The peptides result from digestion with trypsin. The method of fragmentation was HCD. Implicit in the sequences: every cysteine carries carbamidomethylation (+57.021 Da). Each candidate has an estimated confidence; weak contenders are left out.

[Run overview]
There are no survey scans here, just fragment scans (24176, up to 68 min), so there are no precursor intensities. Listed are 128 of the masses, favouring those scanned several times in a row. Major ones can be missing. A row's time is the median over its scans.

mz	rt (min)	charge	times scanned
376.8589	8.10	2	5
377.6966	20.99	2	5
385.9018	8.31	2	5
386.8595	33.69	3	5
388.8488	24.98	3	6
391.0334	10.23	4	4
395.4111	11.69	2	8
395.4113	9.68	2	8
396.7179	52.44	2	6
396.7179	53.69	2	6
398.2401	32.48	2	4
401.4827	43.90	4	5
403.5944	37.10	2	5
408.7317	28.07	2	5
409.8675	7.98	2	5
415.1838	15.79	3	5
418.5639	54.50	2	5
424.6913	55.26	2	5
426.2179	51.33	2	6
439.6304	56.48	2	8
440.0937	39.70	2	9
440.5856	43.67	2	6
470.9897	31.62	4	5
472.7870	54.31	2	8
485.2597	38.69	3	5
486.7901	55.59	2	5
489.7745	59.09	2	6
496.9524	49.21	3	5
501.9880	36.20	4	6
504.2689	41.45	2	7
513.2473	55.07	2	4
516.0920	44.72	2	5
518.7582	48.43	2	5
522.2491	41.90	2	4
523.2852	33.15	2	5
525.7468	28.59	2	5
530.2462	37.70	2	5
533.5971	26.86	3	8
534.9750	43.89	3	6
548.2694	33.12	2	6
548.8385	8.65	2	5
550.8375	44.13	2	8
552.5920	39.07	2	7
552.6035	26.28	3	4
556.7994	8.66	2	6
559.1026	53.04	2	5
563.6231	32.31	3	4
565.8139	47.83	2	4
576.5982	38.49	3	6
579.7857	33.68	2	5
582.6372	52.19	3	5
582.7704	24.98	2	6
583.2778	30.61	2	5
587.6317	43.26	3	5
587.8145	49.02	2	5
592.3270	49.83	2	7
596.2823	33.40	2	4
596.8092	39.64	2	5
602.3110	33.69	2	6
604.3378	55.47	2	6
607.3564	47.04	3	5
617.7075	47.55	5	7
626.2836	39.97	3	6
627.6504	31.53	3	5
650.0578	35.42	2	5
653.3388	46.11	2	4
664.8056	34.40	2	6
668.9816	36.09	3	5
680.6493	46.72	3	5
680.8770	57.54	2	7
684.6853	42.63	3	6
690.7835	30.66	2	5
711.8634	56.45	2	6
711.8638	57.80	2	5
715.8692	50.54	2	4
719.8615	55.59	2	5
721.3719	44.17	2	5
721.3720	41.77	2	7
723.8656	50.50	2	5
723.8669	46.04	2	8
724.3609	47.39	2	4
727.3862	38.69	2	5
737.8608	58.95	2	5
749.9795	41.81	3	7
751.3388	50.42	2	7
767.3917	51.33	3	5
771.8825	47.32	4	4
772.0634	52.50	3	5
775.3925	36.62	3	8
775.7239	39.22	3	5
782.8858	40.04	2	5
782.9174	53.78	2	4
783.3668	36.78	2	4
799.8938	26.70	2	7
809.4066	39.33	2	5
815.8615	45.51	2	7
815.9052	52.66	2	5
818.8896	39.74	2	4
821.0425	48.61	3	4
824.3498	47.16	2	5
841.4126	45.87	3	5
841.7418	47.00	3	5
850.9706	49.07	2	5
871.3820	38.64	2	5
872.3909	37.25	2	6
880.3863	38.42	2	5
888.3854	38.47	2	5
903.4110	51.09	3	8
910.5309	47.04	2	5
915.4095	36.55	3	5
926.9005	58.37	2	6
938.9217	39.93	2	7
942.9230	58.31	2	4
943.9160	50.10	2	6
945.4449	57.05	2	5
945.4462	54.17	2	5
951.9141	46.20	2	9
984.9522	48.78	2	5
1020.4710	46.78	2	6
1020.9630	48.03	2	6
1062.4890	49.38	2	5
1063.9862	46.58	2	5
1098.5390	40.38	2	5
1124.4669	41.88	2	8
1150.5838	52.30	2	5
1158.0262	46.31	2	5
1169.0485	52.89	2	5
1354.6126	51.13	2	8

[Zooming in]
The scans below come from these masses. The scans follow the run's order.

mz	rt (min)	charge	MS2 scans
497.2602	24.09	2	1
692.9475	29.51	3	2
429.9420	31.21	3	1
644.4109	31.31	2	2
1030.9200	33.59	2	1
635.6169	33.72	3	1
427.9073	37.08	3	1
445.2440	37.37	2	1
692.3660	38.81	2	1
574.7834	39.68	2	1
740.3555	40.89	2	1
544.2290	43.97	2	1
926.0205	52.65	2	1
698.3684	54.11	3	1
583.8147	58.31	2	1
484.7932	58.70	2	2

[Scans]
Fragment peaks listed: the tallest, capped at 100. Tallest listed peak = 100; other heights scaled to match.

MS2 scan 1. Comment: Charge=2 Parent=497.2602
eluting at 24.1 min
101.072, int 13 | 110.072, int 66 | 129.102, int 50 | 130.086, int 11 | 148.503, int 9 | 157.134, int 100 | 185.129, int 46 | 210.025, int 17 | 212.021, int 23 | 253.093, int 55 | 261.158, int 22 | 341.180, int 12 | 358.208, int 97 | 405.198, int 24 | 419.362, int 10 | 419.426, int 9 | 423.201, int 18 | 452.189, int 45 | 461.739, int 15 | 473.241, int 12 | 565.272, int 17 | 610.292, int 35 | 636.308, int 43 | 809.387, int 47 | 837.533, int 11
Assignment: ALAQHDPNK 0.99
Peak annotations:
immonium Q 101.07
immonium H 110.07
y1-H2O 129.10
y1-NH3 130.09
a2 157.13
b2 185.13
int HD 253.09
y2 261.16
y3-NH3 341.18
y3 358.21
y7²⁺ 405.20
int AQHD 452.19
y8²⁺ 461.74
y4 473.24
y5 610.29
b6 636.31
y7 809.39

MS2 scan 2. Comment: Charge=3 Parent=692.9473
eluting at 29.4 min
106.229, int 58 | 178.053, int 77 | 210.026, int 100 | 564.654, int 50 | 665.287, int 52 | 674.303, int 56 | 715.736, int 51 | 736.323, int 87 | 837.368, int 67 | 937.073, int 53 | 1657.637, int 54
Assignment: EGACSEQ(deam)SSRM(ox)TAMDNASK 0.35
Peak annotations:
y6 665.29
y7 736.32
y8 837.37

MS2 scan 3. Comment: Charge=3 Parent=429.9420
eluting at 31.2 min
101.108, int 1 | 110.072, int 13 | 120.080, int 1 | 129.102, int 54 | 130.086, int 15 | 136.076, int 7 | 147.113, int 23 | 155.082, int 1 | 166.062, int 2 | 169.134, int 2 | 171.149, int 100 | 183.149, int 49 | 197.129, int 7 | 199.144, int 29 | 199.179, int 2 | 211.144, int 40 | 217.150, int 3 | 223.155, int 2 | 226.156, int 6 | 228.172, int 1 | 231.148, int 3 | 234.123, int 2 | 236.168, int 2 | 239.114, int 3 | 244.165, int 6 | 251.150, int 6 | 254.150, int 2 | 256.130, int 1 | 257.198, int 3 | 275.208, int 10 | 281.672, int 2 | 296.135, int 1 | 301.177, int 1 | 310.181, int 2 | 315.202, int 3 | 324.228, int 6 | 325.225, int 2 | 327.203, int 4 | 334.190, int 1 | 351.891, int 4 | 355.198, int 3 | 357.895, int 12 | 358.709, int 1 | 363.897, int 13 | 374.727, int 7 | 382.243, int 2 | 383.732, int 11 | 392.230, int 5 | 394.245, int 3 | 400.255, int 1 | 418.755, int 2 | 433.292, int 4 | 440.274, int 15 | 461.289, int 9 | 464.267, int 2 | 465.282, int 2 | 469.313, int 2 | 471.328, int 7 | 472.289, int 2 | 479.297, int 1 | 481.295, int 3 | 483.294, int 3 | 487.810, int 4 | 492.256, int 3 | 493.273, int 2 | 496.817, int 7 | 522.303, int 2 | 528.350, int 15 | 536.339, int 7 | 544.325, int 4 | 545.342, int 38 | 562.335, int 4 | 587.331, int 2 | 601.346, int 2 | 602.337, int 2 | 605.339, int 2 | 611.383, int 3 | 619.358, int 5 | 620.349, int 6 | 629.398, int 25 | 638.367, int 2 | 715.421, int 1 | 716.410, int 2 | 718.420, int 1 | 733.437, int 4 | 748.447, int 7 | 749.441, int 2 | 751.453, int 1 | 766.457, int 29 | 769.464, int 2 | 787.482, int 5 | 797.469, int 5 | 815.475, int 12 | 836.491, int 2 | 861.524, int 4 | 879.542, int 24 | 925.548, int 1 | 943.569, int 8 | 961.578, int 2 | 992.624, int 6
Assignment: VVPIIHTGPVKK 0.99
Peak annotations:
immonium K 101.11
immonium H 110.07
y1-H2O 129.10
y1-NH3 130.09
y1 147.11
int GP 155.08
int VP-CO 169.13
a2 171.15
int PI-CO 183.15
int VP 197.13
b2 199.14
int PI 211.14
int IH-CO 223.16
int VK 228.17
y4²⁺ 236.17
int HT 239.11
int IH 251.15
int GPV 254.15
int TGP 256.13
y2-H2O 257.20
y2 275.21
int HTG 296.14
y6²⁺ 315.20
int PII 324.23
int PVK 325.23
int TGPV 355.20
y10³⁺ 363.90
y7-H2O²⁺ 374.73
int GPVK 382.24
y7²⁺ 383.73
y8²⁺ 440.27
int PIIH 461.29
int IIHT 465.28
y4 471.33
y9-H2O²⁺ 487.81
y9²⁺ 496.82
y5 528.35
y10-H2O²⁺ 536.34
y10²⁺ 545.34
int PIIHT 562.34
y6-H2O 611.38
int PIIHTG 619.36
y6 629.40
y7-H2O 748.45
y7 766.46
y8-H2O 861.52
y8 879.54
y9 992.62

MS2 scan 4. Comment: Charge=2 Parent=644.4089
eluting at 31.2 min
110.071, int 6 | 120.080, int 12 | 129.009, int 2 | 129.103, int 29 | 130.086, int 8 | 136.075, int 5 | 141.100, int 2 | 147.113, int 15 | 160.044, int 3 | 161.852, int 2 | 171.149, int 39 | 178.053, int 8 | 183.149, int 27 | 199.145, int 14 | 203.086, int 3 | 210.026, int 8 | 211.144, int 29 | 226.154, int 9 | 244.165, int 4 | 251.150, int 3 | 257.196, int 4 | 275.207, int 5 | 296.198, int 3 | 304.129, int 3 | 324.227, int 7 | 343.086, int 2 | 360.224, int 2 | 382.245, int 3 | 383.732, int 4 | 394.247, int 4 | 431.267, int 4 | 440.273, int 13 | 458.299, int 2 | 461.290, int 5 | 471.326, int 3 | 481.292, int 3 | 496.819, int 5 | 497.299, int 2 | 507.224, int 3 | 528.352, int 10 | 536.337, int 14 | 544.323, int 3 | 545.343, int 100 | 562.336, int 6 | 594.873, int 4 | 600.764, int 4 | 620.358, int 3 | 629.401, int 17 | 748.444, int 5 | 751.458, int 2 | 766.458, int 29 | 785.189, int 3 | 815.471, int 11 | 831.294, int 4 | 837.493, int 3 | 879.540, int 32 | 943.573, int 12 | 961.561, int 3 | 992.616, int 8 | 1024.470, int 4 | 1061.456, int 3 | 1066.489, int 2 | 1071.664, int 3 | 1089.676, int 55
The same neutral mass as scan 3, in a different charge state and at about the same time. Shared peaks include scan 3's y6, y7, y7²⁺, y8, y8²⁺, y9, y9²⁺ and y10²⁺.
Assignment: VVPIIHTGPVKK 0.99
Peak annotations:
immonium H 110.07
y1-H2O 129.10
y1-NH3 130.09
y1 147.11
a2 171.15
int PI-CO 183.15
b2 199.15
int PI 211.14
int IH 251.15
y2-H2O 257.20
y2 275.21
b3 296.20
int PII 324.23
int GPVK 382.25
y7²⁺ 383.73
y8-H2O²⁺ 431.27
y8²⁺ 440.27
int PIIH 461.29
y4 471.33
y9²⁺ 496.82
y5 528.35
y10-H2O²⁺ 536.34
y10²⁺ 545.34
int PIIHT 562.34
y11²⁺ 594.87
y6 629.40
y7-H2O 748.44
y7 766.46
y8 879.54
y9 992.62
y10-H2O 1071.66
y10 1089.68

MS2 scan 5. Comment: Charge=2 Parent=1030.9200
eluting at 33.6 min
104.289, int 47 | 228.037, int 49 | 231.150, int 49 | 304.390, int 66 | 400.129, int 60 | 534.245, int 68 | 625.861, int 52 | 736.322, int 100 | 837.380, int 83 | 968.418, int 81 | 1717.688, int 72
Assignment: EGACSEQ(deam)SSRMTAMDNASK 0.30 / EGACSEQSSRMTAMDN(deam)ASK 0.05
Peak annotations, assuming the first:
b4-H2O 400.13
y5 534.25
y7 736.32
y8 837.38
y9 968.42

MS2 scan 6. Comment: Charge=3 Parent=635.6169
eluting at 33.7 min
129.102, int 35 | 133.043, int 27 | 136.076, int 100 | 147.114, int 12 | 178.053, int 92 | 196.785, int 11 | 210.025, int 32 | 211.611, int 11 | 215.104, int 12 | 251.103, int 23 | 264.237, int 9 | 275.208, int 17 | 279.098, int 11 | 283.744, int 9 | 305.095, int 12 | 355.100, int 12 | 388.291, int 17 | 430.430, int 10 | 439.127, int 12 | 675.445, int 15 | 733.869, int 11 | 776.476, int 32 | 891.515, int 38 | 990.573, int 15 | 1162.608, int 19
Assignment: YDCSGCGDVDTSTVIKK 0.99
Peak annotations:
y1-H2O 129.10
immonium C(cam) 133.04
immonium Y 136.08
y1 147.11
int DV 215.10
a2 251.10
y2 275.21
b2 279.10
y3 388.29
b3 439.13
y6 675.45
y14²⁺ 733.87
y7 776.48
y8 891.52
y9 990.57

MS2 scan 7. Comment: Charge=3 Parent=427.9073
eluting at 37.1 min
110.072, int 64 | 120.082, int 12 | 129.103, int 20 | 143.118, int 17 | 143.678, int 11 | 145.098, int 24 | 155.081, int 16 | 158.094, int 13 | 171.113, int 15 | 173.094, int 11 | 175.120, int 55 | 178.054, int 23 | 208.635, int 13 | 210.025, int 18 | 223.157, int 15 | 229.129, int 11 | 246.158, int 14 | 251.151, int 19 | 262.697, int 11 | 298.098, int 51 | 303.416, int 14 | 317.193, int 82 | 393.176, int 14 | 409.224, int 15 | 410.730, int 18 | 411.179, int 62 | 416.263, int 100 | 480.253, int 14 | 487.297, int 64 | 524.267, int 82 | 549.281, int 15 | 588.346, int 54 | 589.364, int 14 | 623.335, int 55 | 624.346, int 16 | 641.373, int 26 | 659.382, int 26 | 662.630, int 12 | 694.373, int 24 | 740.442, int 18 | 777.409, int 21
Assignment: HCILVATAVAAR 0.99
Peak annotations:
immonium H 110.07
int VA-CO 143.12
int AT-CO 145.10
int AT-H2O 155.08
y1-NH3 158.09
int VA 171.11
int AT 173.09
y1 175.12
y4²⁺ 208.64
y2-NH3 229.13
y2 246.16
b2 298.10
y3 317.19
b3-H2O 393.18
b3 411.18
y4 416.26
y5 487.30
b4 524.27
y6 588.35
b5 623.34
y7-H2O 641.37
y7 659.38
b6 694.37
y8-H2O 740.44
b7-H2O 777.41

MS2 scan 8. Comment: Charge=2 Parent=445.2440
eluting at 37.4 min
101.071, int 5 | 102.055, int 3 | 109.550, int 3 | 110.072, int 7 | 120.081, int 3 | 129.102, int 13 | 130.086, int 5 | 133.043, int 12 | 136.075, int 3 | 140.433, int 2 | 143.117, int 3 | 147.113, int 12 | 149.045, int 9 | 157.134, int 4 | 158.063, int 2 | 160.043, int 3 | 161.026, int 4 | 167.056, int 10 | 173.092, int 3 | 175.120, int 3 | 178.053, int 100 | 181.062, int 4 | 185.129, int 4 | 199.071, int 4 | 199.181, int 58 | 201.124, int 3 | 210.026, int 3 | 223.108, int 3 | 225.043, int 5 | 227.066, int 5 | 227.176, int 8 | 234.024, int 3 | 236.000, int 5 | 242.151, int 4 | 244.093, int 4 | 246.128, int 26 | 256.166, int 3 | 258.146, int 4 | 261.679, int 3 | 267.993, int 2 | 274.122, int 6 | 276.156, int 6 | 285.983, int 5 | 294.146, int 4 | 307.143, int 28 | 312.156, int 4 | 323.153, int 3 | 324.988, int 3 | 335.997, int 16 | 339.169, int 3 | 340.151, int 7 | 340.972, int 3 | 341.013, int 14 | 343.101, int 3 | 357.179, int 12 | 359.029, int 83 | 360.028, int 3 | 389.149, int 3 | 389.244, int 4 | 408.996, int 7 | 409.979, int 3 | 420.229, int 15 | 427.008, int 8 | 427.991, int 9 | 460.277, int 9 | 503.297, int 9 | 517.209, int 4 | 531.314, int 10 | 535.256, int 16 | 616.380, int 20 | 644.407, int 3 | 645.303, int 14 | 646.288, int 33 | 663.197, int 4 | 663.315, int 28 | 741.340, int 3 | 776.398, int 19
Assignment: LLQDLCK 0.98
Peak annotations:
immonium Q 101.07
y1-H2O 129.10
y1-NH3 130.09
immonium C(cam) 133.04
y1 147.11
a2 199.18
b2 227.18
y2 307.14
y5-H2O²⁺ 323.15
int LQD 357.18
int DLC 389.15
y3 420.23
int QDLC 517.21
y4 535.26
y5-H2O 645.30
y5-NH3 646.29
y5 663.32
y6 776.40

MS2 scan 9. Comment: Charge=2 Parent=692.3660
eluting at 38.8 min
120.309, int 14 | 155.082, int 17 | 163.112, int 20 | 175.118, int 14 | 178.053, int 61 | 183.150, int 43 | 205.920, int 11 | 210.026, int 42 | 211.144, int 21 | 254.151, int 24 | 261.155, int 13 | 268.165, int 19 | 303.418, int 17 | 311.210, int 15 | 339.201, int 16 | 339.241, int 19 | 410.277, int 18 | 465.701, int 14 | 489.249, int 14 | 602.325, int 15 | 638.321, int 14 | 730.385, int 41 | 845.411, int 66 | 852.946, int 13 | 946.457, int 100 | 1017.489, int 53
Assignment: VGPLATN(deam)GALNNGGK 0.99
Peak annotations:
int GP 155.08
int PL-CO 183.15
int PL 211.14
b3 254.15
y3 261.16
int GPL 268.17
int GPLA 339.20
y5 489.25
y6 602.33
y8 730.39
y9 845.41
y10 946.46
y11 1017.49

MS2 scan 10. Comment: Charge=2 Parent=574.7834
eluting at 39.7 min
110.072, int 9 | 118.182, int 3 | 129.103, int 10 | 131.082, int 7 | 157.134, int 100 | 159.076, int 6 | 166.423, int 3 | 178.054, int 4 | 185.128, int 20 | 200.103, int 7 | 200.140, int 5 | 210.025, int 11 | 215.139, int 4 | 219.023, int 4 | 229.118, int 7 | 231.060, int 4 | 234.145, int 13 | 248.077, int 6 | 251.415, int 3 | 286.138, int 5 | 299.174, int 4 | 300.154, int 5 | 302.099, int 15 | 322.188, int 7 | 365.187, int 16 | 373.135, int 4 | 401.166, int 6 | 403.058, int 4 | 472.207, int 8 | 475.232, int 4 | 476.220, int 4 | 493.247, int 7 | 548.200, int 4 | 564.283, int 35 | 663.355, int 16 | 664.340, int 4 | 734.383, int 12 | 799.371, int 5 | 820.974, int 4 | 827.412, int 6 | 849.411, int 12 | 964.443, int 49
Assignment: AIDDAVAQMSK 0.99
Peak annotations:
y1-H2O 129.10
a2 157.13
b2 185.13
int AQ 200.10
int ID 229.12
int DD 231.06
y2 234.15
int DAV 286.14
int VAQ 299.17
b3 300.15
int DDA 302.10
y3 365.19
int DDAV 401.17
y4-H2O 475.23
y4-NH3 476.22
y4 493.25
y5 564.28
y6 663.36
y7 734.38
y8 849.41
y9 964.44

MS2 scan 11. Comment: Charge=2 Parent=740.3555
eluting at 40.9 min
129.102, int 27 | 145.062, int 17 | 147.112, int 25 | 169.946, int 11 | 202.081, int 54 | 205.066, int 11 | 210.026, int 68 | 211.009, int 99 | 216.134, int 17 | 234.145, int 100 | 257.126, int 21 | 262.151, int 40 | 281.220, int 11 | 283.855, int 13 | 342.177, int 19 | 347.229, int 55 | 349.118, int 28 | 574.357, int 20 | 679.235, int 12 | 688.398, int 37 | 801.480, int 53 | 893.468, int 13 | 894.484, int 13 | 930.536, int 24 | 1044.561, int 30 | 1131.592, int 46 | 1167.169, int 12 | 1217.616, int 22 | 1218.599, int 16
Assignment: SGGM(ox)SNELNNIISK 0.99
Peak annotations:
y1-H2O 129.10
b2 145.06
y1 147.11
b3 202.08
int GM(ox) 205.07
y2-H2O 216.13
y2 234.15
int LNN 342.18
y3 347.23
b4 349.12
y5 574.36
b7 679.24
y6 688.40
y7 801.48
y8 930.54
y9 1044.56
y10 1131.59

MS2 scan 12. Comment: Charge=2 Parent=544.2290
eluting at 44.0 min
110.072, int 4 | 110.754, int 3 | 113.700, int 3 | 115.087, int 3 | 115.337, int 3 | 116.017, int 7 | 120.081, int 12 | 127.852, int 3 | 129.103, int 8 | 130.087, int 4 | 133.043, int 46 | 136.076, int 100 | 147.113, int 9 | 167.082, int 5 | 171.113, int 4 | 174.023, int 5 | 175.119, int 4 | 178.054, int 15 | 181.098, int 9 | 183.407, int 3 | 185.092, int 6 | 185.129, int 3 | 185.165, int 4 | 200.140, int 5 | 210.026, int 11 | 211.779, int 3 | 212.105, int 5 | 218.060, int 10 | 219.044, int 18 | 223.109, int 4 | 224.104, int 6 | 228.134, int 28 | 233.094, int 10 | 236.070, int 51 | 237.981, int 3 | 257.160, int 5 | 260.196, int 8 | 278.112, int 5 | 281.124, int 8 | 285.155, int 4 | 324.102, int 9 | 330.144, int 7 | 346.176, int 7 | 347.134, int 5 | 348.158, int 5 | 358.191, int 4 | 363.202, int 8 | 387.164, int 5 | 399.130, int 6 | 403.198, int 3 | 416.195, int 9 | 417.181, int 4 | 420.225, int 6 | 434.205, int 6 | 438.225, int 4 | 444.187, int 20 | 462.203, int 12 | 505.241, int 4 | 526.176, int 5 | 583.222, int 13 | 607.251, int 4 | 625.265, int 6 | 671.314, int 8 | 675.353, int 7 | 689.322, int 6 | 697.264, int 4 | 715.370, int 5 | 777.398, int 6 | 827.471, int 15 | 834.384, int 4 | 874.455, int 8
Assignment: GGLYGGPSYCG 0.99
Peak annotations:
immonium C(cam) 133.04
immonium Y 136.08
a3 200.14
int GGP 212.11
y2-H2O 218.06
b3 228.13
y2 236.07
int YGG 278.11
int PSY-H2O 330.14
int PSY 348.16
y3 399.13
b6 505.24
y5 583.22
b8-H2O 671.31
b8 689.32
y7 697.26
b9-H2O 834.38

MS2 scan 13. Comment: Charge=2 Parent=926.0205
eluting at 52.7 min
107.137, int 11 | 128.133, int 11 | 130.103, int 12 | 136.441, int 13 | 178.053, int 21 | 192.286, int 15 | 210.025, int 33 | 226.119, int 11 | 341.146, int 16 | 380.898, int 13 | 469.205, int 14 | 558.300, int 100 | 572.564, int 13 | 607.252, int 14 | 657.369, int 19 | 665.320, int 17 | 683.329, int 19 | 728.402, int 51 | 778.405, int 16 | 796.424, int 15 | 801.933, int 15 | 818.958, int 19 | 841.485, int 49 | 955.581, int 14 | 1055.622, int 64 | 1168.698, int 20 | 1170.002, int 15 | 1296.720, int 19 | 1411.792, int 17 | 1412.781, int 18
Assignment: LTPQDQLTIIAVPQASR 0.99
Peak annotations:
int PQ 226.12
int PQD 341.15
int PQDQ 469.21
y5 558.30
y6 657.37
b6-H2O 665.32
b6 683.33
y7 728.40
b7-H2O 778.41
b7 796.42
y15²⁺ 818.96
y8 841.49
y10 1055.62
y11 1168.70
y13 1411.79

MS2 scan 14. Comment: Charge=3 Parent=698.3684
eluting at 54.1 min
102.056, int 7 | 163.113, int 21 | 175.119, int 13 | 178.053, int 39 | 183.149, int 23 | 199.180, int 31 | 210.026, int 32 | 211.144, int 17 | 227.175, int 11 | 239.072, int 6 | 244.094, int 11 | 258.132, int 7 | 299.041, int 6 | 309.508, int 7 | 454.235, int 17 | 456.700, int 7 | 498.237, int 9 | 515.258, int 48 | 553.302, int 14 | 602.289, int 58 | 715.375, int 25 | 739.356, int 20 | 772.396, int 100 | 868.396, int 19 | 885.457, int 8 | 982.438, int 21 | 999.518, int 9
Assignment: LIPIAGDVGEENLGLSPQDR 0.90
Peak annotations:
immonium E 102.06
y1 175.12
int IP-CO 183.15
a2 199.18
int IP 211.14
b2 227.18
int EN 244.09
y4²⁺ 258.13
y4 515.26
int PIAGDV 553.30
y5 602.29
y6 715.38
y7 772.40
y9 999.52

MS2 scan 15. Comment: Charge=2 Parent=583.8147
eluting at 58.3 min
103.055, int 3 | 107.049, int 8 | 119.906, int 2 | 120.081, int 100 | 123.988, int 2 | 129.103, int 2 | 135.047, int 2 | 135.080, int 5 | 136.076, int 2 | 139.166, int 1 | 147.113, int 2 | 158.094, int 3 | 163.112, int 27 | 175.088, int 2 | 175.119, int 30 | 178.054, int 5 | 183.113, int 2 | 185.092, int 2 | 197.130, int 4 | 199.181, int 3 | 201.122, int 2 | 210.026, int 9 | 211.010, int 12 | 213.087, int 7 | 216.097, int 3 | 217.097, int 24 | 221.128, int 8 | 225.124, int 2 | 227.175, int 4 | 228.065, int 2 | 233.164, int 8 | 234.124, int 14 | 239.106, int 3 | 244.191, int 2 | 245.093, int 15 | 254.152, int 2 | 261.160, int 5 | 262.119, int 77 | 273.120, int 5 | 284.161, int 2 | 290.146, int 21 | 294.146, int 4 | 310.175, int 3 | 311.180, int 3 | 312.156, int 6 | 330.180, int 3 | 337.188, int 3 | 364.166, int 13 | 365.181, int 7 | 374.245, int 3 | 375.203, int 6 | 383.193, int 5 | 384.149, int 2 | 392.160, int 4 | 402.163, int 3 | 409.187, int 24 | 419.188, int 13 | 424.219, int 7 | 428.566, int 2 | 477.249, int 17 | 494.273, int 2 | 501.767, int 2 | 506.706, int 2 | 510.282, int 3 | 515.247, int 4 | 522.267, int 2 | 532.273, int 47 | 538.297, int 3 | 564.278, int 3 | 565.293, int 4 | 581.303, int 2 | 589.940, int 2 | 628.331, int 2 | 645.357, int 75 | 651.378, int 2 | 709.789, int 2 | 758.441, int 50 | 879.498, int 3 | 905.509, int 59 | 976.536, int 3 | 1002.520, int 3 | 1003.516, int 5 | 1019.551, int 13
Assignment: FNFLILEDR 0.99
Peak annotations:
immonium F 120.08
y1-NH3 158.09
y1 175.12
int LI-CO 199.18
int LI 227.18
int FL-CO 233.16
a2 234.12
b2-NH3 245.09
int FL 261.16
b2 262.12
y2-NH3 273.12
y2 290.15
int FLI 374.25
int NFL 375.20
b3-NH3 392.16
y3-NH3 402.16
b3 409.19
y3 419.19
a4 494.27
y8-NH3²⁺ 501.77
y8²⁺ 510.28
y4-NH3 515.25
b4 522.27
y4 532.27
y5-NH3 628.33
y5 645.36
y6 758.44
y7 905.51
y8-NH3 1002.52
y8 1019.55

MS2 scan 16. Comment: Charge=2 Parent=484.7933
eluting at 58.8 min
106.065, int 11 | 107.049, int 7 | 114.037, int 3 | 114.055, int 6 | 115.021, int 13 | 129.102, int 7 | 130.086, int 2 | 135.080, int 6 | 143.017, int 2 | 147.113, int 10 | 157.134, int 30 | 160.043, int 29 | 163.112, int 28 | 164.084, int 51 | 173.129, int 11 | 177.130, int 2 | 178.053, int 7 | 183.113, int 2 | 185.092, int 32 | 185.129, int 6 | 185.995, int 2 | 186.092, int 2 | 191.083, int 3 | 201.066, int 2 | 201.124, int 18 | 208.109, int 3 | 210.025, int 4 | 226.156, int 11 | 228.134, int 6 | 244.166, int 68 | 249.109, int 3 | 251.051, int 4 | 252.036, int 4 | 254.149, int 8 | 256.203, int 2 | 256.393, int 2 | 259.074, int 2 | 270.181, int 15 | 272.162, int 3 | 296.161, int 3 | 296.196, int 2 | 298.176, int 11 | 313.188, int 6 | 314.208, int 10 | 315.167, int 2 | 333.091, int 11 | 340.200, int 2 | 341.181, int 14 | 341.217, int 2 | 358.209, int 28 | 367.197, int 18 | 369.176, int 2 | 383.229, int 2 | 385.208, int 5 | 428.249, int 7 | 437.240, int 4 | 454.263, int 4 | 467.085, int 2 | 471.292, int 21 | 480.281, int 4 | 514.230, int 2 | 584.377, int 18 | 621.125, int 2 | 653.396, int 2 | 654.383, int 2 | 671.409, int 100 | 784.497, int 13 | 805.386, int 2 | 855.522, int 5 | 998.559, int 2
Assignment: (ac)-AAISLLNPK 0.99
Peak annotations:
b1 114.06
y1-H2O 129.10
y1-NH3 130.09
y1 147.11
int AI-CO 157.13
int IS-CO 173.13
int IS-H2O 183.11
b2 185.09
int AI 185.13
int IS 201.12
y2-H2O 226.16
int LN 228.13
y2 244.17
int AIS-H2O 254.15
a3 270.18
int AIS 272.16
int ISL-H2O 296.20
b3 298.18
int ISL 314.21
y3-H2O 340.20
y3-NH3 341.18
int LLN 341.22
y3 358.21
b4-H2O 367.20
b4 385.21
int SLLN 428.25
y4-NH3 454.26
y4 471.29
b5-H2O 480.28
y5 584.38
y6-H2O 653.40
y6-NH3 654.38
y6 671.41
y7 784.50
y8 855.52

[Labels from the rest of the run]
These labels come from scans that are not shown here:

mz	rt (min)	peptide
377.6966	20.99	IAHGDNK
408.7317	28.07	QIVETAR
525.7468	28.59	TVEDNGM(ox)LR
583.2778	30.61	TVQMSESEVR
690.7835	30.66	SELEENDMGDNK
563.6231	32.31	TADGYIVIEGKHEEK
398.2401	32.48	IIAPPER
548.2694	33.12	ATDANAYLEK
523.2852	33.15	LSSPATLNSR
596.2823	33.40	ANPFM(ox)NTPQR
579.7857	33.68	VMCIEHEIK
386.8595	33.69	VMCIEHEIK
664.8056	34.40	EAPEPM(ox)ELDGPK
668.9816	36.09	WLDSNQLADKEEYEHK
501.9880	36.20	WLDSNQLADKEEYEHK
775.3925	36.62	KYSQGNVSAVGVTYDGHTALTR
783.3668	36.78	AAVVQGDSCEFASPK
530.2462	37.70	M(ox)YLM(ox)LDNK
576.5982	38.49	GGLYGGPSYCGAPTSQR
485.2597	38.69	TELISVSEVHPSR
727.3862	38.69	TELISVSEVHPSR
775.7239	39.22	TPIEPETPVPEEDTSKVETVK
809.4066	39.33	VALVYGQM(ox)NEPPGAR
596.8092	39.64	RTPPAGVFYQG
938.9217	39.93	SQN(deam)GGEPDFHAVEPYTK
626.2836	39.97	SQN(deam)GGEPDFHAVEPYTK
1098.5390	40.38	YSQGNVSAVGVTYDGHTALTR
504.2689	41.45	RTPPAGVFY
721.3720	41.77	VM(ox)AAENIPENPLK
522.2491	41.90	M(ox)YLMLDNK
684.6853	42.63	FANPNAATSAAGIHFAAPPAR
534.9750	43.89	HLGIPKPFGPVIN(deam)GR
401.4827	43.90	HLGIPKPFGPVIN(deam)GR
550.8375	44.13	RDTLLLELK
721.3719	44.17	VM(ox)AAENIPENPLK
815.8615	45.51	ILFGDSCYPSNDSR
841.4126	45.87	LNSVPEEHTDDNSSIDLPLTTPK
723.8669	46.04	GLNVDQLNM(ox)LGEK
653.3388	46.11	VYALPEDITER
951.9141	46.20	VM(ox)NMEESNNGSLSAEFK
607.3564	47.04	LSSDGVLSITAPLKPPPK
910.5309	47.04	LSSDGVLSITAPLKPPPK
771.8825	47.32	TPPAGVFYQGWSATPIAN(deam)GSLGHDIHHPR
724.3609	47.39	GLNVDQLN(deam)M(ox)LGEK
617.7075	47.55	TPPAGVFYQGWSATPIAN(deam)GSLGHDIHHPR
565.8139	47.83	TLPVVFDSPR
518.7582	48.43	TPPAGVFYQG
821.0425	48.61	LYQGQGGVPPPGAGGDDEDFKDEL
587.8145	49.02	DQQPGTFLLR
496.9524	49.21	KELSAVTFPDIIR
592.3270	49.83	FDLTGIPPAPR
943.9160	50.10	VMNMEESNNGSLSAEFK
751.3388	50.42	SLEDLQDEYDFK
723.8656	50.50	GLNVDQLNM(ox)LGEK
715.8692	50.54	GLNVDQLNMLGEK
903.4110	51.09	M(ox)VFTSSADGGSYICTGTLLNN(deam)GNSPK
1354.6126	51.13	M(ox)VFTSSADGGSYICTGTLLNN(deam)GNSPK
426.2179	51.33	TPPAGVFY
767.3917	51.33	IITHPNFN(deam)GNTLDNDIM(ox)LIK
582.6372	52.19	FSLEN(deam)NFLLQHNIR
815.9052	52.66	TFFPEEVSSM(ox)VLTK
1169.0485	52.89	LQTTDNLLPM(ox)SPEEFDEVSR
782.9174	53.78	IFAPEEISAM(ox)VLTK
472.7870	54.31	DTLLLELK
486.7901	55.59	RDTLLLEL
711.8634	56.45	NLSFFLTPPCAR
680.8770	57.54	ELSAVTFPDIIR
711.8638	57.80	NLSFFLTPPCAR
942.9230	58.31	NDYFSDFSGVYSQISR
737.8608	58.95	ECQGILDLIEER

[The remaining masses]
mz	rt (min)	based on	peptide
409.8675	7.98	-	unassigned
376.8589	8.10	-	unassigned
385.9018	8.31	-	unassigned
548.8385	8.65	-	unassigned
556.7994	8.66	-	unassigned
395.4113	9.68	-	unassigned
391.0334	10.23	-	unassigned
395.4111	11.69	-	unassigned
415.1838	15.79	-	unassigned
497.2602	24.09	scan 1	ALAQHDPNK
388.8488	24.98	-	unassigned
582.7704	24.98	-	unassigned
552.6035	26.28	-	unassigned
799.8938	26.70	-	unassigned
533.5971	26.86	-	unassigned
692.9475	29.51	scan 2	EGACSEQ(deam)SSRM(ox)TAMDNASK (only a guess)
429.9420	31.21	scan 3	VVPIIHTGPVKK
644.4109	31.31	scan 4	VVPIIHTGPVKK
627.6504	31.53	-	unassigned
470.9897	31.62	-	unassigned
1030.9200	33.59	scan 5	EGACSEQ(deam)SSRMTAMDNASK (only a guess)
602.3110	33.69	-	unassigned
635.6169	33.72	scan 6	YDCSGCGDVDTSTVIKK
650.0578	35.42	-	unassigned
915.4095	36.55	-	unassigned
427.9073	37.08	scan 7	HCILVATAVAAR
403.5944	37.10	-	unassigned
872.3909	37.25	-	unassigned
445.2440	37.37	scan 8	LLQDLCK
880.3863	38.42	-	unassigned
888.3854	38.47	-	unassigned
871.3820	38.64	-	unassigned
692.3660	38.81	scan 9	VGPLATN(deam)GALNNGGK
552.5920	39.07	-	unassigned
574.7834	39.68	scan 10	AIDDAVAQMSK
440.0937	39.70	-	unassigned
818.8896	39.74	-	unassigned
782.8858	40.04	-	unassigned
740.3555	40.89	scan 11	SGGM(ox)SNELNNIISK
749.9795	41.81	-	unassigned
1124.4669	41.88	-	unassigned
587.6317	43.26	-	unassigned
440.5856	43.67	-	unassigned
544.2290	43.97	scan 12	GGLYGGPSYCG
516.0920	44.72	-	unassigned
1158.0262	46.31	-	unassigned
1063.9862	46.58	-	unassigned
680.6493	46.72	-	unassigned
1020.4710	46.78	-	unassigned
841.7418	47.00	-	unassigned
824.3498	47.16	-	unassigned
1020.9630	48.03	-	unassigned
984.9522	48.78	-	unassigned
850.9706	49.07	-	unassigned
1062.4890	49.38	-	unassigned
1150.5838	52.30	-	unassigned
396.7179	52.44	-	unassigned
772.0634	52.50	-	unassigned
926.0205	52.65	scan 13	LTPQDQLTIIAVPQASR
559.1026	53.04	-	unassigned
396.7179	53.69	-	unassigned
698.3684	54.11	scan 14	LIPIAGDVGEENLGLSPQDR
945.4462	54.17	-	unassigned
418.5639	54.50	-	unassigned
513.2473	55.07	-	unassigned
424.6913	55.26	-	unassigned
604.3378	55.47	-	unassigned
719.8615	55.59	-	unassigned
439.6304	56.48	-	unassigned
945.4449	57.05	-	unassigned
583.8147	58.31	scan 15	FNFLILEDR
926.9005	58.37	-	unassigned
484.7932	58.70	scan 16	(ac)-AAISLLNPK
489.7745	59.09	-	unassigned